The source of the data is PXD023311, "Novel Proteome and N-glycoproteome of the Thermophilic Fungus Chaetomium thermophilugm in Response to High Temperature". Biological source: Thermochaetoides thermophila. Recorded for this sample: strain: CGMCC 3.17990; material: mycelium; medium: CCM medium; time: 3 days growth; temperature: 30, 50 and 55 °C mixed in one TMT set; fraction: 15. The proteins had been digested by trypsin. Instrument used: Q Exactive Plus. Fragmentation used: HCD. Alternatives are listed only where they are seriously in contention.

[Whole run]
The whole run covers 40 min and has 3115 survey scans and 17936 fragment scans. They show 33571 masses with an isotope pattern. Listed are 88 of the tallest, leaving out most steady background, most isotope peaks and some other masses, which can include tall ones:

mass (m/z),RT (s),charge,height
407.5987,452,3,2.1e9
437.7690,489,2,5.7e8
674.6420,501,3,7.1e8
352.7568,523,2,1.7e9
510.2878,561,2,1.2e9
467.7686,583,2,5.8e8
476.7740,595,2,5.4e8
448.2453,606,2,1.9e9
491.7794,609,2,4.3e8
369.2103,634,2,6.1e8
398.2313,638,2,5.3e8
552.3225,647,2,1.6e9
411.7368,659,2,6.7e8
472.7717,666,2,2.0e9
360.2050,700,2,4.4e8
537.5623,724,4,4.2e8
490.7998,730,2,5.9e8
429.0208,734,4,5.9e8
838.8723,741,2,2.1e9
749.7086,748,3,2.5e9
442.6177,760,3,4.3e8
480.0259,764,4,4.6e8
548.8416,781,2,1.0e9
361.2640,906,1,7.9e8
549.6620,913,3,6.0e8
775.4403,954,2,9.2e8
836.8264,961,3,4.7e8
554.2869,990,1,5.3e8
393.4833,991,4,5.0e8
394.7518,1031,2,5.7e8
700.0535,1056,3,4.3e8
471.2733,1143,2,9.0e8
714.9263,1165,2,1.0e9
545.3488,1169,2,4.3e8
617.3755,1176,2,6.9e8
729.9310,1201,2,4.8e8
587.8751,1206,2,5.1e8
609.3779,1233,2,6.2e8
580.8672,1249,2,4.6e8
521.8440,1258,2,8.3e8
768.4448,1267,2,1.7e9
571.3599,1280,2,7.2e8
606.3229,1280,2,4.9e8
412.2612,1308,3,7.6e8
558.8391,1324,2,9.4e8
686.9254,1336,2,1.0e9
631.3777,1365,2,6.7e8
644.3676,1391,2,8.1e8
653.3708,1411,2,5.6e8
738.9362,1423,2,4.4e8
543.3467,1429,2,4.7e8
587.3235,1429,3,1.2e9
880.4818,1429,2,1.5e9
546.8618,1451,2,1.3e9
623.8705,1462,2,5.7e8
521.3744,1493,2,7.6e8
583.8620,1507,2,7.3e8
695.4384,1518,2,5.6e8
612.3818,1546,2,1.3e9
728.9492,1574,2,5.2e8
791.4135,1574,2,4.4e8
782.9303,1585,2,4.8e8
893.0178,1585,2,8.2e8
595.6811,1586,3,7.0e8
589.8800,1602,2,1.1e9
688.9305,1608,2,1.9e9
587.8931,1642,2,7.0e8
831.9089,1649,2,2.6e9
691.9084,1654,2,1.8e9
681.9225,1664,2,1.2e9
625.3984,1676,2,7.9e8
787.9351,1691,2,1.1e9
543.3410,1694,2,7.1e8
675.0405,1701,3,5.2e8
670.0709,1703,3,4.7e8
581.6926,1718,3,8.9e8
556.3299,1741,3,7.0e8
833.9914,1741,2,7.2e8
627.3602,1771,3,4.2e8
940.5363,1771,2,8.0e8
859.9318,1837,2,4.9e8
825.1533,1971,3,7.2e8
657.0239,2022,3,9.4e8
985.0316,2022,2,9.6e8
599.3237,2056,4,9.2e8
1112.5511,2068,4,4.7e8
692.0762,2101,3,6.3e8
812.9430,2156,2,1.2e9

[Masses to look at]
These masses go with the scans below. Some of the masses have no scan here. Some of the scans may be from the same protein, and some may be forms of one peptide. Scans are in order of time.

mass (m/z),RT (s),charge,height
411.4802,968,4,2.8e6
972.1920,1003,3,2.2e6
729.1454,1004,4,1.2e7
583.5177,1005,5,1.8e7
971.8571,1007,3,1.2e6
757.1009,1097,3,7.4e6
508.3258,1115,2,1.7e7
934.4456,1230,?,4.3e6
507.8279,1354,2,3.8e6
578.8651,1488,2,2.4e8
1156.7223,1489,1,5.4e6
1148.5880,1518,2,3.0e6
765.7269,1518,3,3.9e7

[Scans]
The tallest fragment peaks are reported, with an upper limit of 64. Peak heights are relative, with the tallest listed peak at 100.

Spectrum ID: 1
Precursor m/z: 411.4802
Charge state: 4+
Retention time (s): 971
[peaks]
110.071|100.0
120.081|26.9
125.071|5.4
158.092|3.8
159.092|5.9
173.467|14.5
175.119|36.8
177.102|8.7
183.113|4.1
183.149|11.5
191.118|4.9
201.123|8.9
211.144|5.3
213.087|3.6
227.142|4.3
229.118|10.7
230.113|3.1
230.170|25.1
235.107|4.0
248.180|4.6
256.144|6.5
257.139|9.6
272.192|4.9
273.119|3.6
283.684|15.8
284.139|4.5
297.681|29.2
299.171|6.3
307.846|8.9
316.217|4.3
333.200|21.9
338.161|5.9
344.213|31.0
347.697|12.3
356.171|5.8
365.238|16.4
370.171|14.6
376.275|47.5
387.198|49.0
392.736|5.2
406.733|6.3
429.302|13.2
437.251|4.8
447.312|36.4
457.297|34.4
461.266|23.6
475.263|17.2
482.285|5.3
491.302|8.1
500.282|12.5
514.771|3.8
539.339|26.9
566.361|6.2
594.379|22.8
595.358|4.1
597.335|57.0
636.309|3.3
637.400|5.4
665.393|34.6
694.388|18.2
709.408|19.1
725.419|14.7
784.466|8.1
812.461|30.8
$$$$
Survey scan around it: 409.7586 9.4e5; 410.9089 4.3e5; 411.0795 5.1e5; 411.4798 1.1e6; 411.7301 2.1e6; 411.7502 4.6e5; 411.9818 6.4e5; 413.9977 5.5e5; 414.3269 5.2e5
Ranked matches:
* (+229.16)-NLHAFHPPLPDR, probability 0.99
Peak assignments: 175.119 is y1, 387.198 is y3, 500.282 is y4, 597.335 is y5, 299.171 is y5^2, 694.388 is y6, 347.697 is y6^2, 344.213 is b1, 457.297 is b2, 297.681 is b3^2, 665.393 is b4, 333.200 is b4^2, 812.461 is b5, 406.733 is b5^2, 475.263 is b6^2, 158.092 is y1-NH3, 273.119 is y2-NH3, 370.171 is y3-NH3, 316.217 is a1, 429.302 is a2, 566.361 is a3, 637.400 is a4, 784.466 is a5, 183.149 is internal PL-CO, 211.144 is internal PL, 213.087 is internal PD, 356.171 is internal HAF, 110.071 is Imm-H, 120.081 is Imm-F, 230.170 is whole tag

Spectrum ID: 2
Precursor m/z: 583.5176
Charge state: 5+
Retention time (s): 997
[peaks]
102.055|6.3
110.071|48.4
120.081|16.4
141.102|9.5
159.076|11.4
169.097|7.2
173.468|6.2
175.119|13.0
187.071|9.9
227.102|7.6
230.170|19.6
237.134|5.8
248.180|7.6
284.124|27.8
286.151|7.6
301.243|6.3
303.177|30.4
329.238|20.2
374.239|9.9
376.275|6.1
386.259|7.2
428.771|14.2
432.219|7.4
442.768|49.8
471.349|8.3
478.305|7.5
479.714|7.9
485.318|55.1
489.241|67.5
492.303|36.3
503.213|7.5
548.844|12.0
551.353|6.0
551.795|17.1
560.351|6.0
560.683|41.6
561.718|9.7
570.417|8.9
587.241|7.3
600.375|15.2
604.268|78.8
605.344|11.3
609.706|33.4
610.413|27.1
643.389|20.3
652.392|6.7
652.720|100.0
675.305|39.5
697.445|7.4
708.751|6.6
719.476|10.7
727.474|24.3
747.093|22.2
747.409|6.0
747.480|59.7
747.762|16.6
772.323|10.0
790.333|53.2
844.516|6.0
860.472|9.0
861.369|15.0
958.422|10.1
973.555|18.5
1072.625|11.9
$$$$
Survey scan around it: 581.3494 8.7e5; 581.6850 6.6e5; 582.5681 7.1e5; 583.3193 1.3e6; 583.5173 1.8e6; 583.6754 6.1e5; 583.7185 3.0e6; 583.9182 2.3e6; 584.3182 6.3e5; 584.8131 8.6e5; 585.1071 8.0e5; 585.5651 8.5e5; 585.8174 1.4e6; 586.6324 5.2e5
Ranked matches:
* (+229.16)-VPIAHHVIK(+229.16)PEFEPADAN(+0.98)GEQR, probability 0.99
Peak assignments: 175.119 is y1, 303.177 is y2, 432.219 is y3, 489.241 is y4, 604.268 is y5, 675.305 is y6, 790.333 is y7, 861.369 is y8, 958.422 is y9, 479.714 is y9^2, 329.238 is b1, 610.413 is b4, 374.239 is b5^2, 442.768 is b6^2, 492.303 is b7^2, 548.844 is b8^2, 727.474 is b9^2, 485.318 is b9^3, 560.683 is b11^3, 609.706 is b12^3, 652.720 is b13^3, 708.751 is b15^3, 747.093 is b16^3, 286.151 is y2-NH3, 587.241 is y5-NH3, 772.323 is y7-H2O, 301.243 is a1, 141.102 is internal PA-CO, 159.076 is internal AD-CO, 169.097 is internal PA, 187.071 is internal AD, 227.102 is internal PE, 237.134 is internal HV, 284.124 is internal PAD, 471.349 is internal IK(+229.16), 503.213 is internal PEFE, 570.417 is internal VIK(+229.16), 697.445 is internal IK(+229.16)PE, 102.055 is Imm-E, 110.071 is Imm-H, 120.081 is Imm-F, 230.170 is whole tag

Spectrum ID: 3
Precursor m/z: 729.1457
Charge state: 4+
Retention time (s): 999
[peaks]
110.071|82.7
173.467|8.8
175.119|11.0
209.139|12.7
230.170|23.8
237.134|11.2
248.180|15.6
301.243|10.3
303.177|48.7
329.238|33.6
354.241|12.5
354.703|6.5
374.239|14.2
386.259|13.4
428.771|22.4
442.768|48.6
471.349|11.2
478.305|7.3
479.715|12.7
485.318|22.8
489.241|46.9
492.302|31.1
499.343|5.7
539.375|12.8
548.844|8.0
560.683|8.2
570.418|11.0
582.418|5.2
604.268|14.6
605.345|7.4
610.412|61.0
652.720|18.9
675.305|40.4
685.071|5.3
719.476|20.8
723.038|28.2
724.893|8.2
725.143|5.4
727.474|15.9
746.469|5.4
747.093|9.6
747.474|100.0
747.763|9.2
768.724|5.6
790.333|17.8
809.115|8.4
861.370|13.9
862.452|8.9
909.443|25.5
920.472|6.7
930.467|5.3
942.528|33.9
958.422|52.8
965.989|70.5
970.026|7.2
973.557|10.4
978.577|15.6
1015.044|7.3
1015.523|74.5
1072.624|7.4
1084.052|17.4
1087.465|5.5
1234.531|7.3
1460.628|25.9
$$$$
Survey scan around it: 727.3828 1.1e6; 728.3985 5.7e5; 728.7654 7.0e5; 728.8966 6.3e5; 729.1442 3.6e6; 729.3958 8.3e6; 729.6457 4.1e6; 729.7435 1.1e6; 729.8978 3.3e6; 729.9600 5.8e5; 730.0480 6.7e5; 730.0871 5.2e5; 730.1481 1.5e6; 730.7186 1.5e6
Same neutral mass as scan 2, at another charge and at about the same time. Shared peaks include that scan's y2, y4, y5, y6, y7, y8, y9 and y9^2.
Ranked matches:
* (+229.16)-VPIAHHVIK(+229.16)PEFEPADAN(+0.98)GEQR, probability 0.99
Peak assignments: 175.119 is y1, 303.177 is y2, 489.241 is y4, 604.268 is y5, 675.305 is y6, 790.333 is y7, 861.370 is y8, 958.422 is y9, 479.715 is y9^2, 1087.465 is y10, 1234.531 is y11, 1460.628 is y13, 909.443 is y14^2, 965.989 is y15^2, 1015.523 is y16^2, 1084.052 is y17^2, 723.038 is y17^3, 768.724 is y18^3, 862.452 is y21^3, 329.238 is b1, 539.375 is b3, 610.412 is b4, 747.474 is b5, 374.239 is b5^2, 442.768 is b6^2, 492.302 is b7^2, 548.844 is b8^2, 727.474 is b9^2, 485.318 is b9^3, 560.683 is b11^3, 978.577 is b13^2, 652.720 is b13^3, 685.071 is b14^3, 747.093 is b16^3, 809.115 is b18^3, 301.243 is a1, 582.418 is a4, 719.476 is a5, 724.893 is p-NH3^4, 209.139 is internal HV-CO, 237.134 is internal HV, 471.349 is internal IK(+229.16), 570.418 is internal VIK(+229.16), 110.071 is Imm-H, 230.170 is whole tag, 725.143 is p-NH3^4+i

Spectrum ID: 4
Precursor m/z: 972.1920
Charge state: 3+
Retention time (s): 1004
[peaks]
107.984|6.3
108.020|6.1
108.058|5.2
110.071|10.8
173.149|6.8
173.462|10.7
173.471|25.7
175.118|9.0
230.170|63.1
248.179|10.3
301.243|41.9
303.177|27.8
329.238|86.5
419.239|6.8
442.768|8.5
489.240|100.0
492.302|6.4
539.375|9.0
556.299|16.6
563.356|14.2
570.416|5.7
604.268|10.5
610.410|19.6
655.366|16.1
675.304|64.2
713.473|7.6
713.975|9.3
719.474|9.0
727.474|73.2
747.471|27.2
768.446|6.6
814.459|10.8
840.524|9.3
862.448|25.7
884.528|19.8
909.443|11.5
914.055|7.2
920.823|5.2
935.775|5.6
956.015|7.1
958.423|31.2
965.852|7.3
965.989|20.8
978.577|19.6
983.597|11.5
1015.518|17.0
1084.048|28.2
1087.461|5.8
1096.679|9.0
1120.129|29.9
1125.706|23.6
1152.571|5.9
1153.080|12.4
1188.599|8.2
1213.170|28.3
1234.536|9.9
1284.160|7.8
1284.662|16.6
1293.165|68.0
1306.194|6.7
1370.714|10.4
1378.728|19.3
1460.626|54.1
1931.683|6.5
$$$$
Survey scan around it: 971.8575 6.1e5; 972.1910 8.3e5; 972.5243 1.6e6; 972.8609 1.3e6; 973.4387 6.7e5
Ranked matches:
* (+229.16)-VPIAHHVIK(+229.16)PEFEPADAN(+0.98)GEQR at M+1, probability 0.90
Peak assignments: 175.118 is y1, 303.177 is y2, 489.240 is y4, 604.268 is y5, 675.304 is y6, 958.423 is y9, 1087.461 is y10, 1234.536 is y11, 1460.626 is y13, 909.443 is y14^2, 965.989 is y15^2, 1015.518 is y16^2, 1084.048 is y17^2, 1152.571 is y18^2, 1293.165 is y21^2, 862.448 is y21^3, 329.238 is b1, 539.375 is b3, 610.410 is b4, 747.471 is b5, 884.528 is b6, 442.768 is b6^2, 983.597 is b7, 492.302 is b7^2, 1096.679 is b8, 727.474 is b9^2, 840.524 is b11^2, 914.055 is b12^2, 978.577 is b13^2, 1120.129 is b16^2, 1213.170 is b18^2, 1306.194 is b20^2, 1284.160 is y21-H2O^2, 1284.662 is y21-NH3^2, 301.243 is a1, 719.474 is a5, 965.852 is p-H2O^3, 419.239 is internal PIAH, 556.299 is internal PIAHH, 570.416 is internal VIK(+229.16), 655.366 is internal PIAHHV, 110.071 is Imm-H, 230.170 is whole tag, 1153.080 is y18^2+i

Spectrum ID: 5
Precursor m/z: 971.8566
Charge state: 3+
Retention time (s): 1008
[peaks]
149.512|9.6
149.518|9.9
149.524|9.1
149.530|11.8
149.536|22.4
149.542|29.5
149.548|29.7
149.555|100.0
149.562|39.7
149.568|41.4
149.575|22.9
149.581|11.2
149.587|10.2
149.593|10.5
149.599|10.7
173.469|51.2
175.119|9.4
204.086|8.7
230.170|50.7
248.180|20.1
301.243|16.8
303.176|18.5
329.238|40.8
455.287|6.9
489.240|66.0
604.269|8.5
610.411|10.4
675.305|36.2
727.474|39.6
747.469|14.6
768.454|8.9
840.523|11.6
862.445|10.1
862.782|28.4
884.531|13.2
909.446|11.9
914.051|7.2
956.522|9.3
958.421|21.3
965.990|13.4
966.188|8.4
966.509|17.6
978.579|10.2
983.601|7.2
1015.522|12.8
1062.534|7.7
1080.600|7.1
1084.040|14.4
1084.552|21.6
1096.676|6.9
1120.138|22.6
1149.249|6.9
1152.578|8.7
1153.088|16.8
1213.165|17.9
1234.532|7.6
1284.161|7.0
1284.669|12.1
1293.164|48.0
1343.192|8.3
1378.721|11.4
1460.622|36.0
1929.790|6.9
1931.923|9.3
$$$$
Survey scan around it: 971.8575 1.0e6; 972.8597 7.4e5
The same neutral mass as scan 2, at another charge and at about the same time. The peaks in common include scan 2's b4, b9^2, y1, y2, y4, y5, y6 and y9.
Ranked matches:
* (+229.16)-VPIAHHVIK(+229.16)PEFEPADAN(+0.98)GEQR, probability 0.99
Peak assignments: 175.119 is y1, 303.176 is y2, 489.240 is y4, 604.269 is y5, 675.305 is y6, 958.421 is y9, 1234.532 is y11, 1460.622 is y13, 909.446 is y14^2, 965.990 is y15^2, 1015.522 is y16^2, 1084.040 is y17^2, 1152.578 is y18^2, 1293.164 is y21^2, 862.445 is y21^3, 329.238 is b1, 610.411 is b4, 747.469 is b5, 884.531 is b6, 983.601 is b7, 1096.676 is b8, 727.474 is b9^2, 840.523 is b11^2, 914.051 is b12^2, 978.579 is b13^2, 1120.138 is b16^2, 1213.165 is b18^2, 1284.161 is y21-H2O^2, 1284.669 is y21-NH3^2, 301.243 is a1, 966.188 is p-NH3^3, 230.170 is whole tag, 862.782 is y21^3+i, 1153.088 is y18^2+i

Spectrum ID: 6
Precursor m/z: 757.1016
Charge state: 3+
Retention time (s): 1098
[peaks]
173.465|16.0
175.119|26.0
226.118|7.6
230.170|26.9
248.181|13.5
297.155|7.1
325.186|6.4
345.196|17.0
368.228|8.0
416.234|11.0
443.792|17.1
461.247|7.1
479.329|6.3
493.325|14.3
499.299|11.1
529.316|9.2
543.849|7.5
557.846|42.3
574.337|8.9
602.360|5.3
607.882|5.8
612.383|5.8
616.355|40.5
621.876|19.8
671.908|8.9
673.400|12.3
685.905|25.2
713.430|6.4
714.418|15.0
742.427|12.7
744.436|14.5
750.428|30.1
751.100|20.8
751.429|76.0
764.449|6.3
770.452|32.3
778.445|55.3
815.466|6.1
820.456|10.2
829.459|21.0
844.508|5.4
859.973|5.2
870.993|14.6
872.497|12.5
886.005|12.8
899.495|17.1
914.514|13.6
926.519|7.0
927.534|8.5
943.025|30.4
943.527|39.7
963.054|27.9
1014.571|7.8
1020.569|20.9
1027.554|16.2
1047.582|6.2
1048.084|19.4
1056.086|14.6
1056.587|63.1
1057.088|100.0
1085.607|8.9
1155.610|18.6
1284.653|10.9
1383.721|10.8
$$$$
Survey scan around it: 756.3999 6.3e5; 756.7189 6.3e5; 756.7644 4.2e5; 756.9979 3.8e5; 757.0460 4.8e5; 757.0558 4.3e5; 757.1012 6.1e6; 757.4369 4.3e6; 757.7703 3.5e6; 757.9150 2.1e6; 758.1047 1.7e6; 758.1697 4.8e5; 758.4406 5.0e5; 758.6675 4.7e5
Ranked matches:
* (+229.16)-DAIK(+229.16)VEQQEGTLGGPIR, probability 0.99
Peak assignments: 175.119 is y1, 499.299 is y5, 612.383 is y6, 713.430 is y7, 770.452 is y8, 899.495 is y9, 1027.554 is y10, 1155.610 is y11, 1284.653 is y12, 1383.721 is y13, 870.993 is y14^2, 927.534 is y15^2, 963.054 is y16^2, 345.196 is b1, 416.234 is b2, 529.316 is b3, 443.792 is b4^2, 493.325 is b5^2, 557.846 is b6^2, 621.876 is b7^2, 685.905 is b8^2, 750.428 is b9^2, 829.459 is b11^2, 886.005 is b12^2, 914.514 is b13^2, 943.025 is b14^2, 1048.084 is b16^2, 368.228 is y3-NH3, 820.456 is b11-H2O^2, 751.100 is p-H2O^3, 751.429 is p-NH3^3, 325.186 is internal LGGP, 230.170 is whole tag, 943.527 is b14^2+i

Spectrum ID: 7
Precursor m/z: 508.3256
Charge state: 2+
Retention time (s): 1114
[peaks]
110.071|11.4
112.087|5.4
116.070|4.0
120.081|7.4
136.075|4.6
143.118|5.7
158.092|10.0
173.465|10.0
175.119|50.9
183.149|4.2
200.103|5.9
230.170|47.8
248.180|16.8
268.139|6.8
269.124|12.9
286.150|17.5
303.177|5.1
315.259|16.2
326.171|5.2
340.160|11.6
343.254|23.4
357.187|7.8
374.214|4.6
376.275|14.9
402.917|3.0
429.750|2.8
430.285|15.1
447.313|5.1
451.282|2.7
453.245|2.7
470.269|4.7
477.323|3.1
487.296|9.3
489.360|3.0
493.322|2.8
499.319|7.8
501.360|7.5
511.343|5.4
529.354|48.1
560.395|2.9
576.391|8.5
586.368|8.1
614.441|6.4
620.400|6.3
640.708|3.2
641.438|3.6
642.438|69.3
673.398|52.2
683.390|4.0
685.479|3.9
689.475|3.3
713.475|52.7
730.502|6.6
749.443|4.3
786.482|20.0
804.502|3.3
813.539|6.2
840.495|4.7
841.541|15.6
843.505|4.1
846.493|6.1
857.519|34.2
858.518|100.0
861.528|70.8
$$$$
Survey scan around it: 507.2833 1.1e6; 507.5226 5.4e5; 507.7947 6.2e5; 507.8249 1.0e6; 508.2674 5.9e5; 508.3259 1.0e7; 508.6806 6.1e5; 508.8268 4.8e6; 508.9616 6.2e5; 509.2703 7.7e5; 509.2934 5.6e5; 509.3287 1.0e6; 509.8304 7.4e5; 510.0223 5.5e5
Ranked matches:
* (+229.16)-ISVLAQR, probability 0.99
Peak assignments: 175.119 is y1, 303.177 is y2, 374.214 is y3, 487.296 is y4, 586.368 is y5, 673.398 is y6, 343.254 is b1, 430.285 is b2, 529.354 is b3, 642.438 is b4, 713.475 is b5, 841.541 is b6, 158.092 is y1-NH3, 286.150 is y2-NH3, 357.187 is y3-NH3, 470.269 is y4-NH3, 511.343 is b3-H2O, 315.259 is a1, 501.360 is a3, 614.441 is a4, 685.479 is a5, 813.539 is a6, 499.319 is p-H2O^2, 200.103 is internal AQ, 112.087 is Imm-R-NH3, 230.170 is whole tag

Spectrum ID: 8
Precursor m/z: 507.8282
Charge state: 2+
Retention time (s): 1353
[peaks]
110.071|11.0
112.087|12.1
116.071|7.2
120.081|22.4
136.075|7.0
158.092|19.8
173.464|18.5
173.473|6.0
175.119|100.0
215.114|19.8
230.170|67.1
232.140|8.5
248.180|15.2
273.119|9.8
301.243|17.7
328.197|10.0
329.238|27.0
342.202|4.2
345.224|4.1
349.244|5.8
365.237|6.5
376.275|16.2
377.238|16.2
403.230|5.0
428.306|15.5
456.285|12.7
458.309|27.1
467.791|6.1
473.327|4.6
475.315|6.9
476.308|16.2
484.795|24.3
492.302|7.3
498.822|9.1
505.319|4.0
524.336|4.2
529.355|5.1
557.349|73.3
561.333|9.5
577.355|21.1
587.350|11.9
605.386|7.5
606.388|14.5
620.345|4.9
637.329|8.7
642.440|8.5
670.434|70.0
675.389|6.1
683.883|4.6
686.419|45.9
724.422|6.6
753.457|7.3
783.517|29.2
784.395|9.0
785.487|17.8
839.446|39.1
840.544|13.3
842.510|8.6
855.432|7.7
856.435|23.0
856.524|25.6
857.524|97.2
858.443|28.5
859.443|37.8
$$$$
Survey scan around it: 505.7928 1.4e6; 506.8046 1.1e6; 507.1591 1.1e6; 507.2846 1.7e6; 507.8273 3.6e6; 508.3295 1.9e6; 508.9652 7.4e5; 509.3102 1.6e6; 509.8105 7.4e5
Ranked matches:
* (+229.16)-VVEILGR, probability 0.99
Peak assignments: 175.119 is y1, 232.140 is y2, 345.224 is y3, 458.309 is y4, 587.350 is y5, 686.419 is y6, 329.238 is b1, 428.306 is b2, 557.349 is b3, 670.434 is b4, 783.517 is b5, 840.544 is b6, 158.092 is y1-NH3, 215.114 is y2-NH3, 328.197 is y3-NH3, 301.243 is a1, 529.355 is a3, 642.440 is a4, 498.822 is p-H2O^2, 342.202 is internal VEI, 112.087 is Imm-R-NH3, 230.170 is whole tag

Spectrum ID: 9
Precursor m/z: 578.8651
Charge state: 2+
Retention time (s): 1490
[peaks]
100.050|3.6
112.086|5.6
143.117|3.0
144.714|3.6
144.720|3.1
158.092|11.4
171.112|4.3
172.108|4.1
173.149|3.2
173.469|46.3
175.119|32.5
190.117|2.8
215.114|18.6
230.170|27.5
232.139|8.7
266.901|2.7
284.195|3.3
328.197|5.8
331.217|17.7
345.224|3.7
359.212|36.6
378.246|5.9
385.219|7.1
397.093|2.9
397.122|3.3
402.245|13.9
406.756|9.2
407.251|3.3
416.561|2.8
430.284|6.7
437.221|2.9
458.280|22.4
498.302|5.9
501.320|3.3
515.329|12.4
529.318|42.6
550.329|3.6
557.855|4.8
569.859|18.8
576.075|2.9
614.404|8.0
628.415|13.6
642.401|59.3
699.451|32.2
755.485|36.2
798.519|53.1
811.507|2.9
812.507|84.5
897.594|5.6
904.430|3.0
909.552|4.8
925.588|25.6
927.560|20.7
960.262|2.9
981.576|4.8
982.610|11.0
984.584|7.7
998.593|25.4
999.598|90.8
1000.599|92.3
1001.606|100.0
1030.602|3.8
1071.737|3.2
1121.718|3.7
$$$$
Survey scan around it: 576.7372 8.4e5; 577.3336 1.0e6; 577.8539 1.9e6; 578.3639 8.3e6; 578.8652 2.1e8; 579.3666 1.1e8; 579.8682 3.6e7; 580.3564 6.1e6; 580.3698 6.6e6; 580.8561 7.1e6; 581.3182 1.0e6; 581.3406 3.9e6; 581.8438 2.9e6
Ranked matches:
* (+229.16)-EVAILGIGR, probability 0.99
Peak assignments: 175.119 is y1, 232.139 is y2, 345.224 is y3, 402.245 is y4, 515.329 is y5, 628.415 is y6, 699.451 is y7, 798.519 is y8, 359.212 is b1, 458.280 is b2, 529.318 is b3, 642.401 is b4, 755.485 is b5, 812.507 is b6, 925.588 is b7, 982.610 is b8, 158.092 is y1-NH3, 215.114 is y2-NH3, 328.197 is y3-NH3, 385.219 is y4-NH3, 498.302 is y5-NH3, 331.217 is a1, 430.284 is a2, 501.320 is a3, 614.404 is a4, 897.594 is a7, 569.859 is p-H2O^2, 143.117 is internal VA-CO, 171.112 is internal VA, 284.195 is internal VAI, 112.086 is Imm-R-NH3, 230.170 is whole tag

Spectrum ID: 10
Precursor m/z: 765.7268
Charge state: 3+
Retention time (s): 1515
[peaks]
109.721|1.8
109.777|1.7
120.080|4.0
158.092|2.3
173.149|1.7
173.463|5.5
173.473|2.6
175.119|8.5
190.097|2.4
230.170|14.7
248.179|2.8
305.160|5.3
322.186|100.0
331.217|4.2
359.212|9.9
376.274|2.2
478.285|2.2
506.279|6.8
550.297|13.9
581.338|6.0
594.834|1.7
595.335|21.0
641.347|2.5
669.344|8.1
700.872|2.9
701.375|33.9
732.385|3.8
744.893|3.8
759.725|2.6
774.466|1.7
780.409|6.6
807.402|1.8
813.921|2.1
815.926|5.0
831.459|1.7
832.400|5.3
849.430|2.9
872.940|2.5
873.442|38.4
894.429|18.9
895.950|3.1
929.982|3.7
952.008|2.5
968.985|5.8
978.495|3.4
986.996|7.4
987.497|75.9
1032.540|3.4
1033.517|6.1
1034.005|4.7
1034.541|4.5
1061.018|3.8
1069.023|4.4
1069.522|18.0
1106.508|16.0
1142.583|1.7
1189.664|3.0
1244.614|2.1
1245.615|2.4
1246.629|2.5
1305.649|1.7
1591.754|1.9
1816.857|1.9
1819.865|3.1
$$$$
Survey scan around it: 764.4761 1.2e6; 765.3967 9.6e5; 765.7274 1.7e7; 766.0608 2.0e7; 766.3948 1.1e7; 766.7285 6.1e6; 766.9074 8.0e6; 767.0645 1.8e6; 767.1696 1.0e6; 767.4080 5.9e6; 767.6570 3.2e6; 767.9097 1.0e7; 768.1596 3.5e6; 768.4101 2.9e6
Ranked matches:
* (+229.16)-EFYYK(+229.16)PDSAADLDFR, probability 0.99
Peak assignments: 175.119 is y1, 322.186 is y2, 550.297 is y4, 807.402 is y7, 894.429 is y8, 1106.508 is y10, 732.385 is y11^2, 813.921 is y12^2, 968.985 is y14^2, 359.212 is b1, 506.279 is b2, 669.344 is b3, 832.400 is b4, 1189.664 is b5, 595.335 is b5^2, 701.375 is b7^2, 744.893 is b8^2, 780.409 is b9^2, 815.926 is b10^2, 873.442 is b11^2, 929.982 is b12^2, 987.497 is b13^2, 158.092 is y1-NH3, 305.160 is y2-NH3, 978.495 is b13-H2O^2, 331.217 is a1, 478.285 is a2, 641.347 is a3, 759.725 is p-H2O^3, 831.459 is internal FYYK(+229.16), 120.080 is Imm-F, 230.170 is whole tag

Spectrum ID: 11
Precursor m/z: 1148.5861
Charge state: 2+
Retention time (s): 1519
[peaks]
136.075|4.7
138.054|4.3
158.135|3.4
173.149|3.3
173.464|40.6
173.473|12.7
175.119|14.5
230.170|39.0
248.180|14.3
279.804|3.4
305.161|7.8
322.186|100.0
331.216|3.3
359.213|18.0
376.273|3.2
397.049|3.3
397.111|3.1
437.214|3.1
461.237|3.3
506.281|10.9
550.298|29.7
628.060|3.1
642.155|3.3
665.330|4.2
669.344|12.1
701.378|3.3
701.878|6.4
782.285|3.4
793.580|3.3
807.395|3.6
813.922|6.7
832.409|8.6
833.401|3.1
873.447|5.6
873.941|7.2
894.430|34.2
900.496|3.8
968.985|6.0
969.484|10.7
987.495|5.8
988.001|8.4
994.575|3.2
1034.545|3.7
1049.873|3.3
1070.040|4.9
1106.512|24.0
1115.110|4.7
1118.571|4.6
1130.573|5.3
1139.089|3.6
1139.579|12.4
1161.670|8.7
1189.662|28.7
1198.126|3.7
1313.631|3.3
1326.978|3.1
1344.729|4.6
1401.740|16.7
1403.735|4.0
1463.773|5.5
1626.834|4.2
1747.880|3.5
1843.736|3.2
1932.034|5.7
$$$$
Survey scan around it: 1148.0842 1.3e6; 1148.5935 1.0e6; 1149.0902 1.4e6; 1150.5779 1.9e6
Ranked matches:
* (+229.16)-EFYYK(+229.16)PDSAADLDFR at M+1, probability 0.99
Peak assignments: 175.119 is y1, 322.186 is y2, 437.214 is y3, 550.298 is y4, 665.330 is y5, 807.395 is y7, 894.430 is y8, 1106.512 is y10, 1463.773 is y11, 1626.834 is y12, 813.922 is y12^2, 968.985 is y14^2, 359.213 is b1, 506.281 is b2, 669.344 is b3, 832.409 is b4, 1189.662 is b5, 1401.740 is b7, 701.378 is b7^2, 873.447 is b11^2, 987.495 is b13^2, 305.161 is y2-NH3, 331.216 is a1, 1161.670 is a5, 1139.089 is p-H2O^2, 1139.579 is p-NH3^2, 136.075 is Imm-Y, 230.170 is whole tag, 701.878 is b7^2+i, 873.941 is b11^2+i, 969.484 is y14^2+i, 988.001 is b13^2+i

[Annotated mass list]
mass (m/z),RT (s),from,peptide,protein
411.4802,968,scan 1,(+229.16)-NLHAFHPPLPDR,Polyamine oxidase-like protein (G0SED5)
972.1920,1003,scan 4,(+229.16)-VPIAHHVIK(+229.16)PEFEPADAN(+0.98)GEQR at M+1,Large ribosomal subunit protein mL46 (G0S6B2)
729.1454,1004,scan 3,(+229.16)-VPIAHHVIK(+229.16)PEFEPADAN(+0.98)GEQR,Large ribosomal subunit protein mL46 (G0S6B2)
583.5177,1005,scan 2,(+229.16)-VPIAHHVIK(+229.16)PEFEPADAN(+0.98)GEQR,Large ribosomal subunit protein mL46 (G0S6B2)
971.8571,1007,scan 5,(+229.16)-VPIAHHVIK(+229.16)PEFEPADAN(+0.98)GEQR,Large ribosomal subunit protein mL46 (G0S6B2)
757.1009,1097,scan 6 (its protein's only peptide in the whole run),(+229.16)-DAIK(+229.16)VEQQEGTLGGPIR,Putative cohesin complex protein (G0SCB6) (rests on one peptide)
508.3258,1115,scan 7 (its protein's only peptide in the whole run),(+229.16)-ISVLAQR,Phosphomevalonate kinase (G0S485) (rests on one peptide)
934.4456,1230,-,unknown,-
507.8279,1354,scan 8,(+229.16)-VVEILGR,Polyamine oxidase-like protein (G0SED5)
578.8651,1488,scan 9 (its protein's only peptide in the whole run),(+229.16)-EVAILGIGR,Dihydrolipoamide acetyltransferase component of pyruvate dehydrogenase complex (G0S0D3) (rests on one peptide)
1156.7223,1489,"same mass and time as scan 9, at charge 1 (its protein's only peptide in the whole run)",(+229.16)-EVAILGIGR,Dihydrolipoamide acetyltransferase component of pyruvate dehydrogenase complex (G0S0D3) (rests on one peptide)
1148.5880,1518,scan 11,(+229.16)-EFYYK(+229.16)PDSAADLDFR at M+1,Large ribosomal subunit protein mL46 (G0S6B2)
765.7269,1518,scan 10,(+229.16)-EFYYK(+229.16)PDSAADLDFR,Large ribosomal subunit protein mL46 (G0S6B2)

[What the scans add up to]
- Scans 1 and 8: 2 peptides of Polyamine oxidase-like protein (CTHT_0063360, G0SED5, Chaetomium thermophilum). These scans cover residues 277-283 and 318-329 of its 539 residues.
- Scans 2, 3, 4, 5, 10 and 11: 2 peptides of Large ribosomal subunit protein mL46 (CTHT_0026130, G0S6B2, Chaetomium thermophilum). These scans cover residues 148-162 and 308-329 of its 388 residues.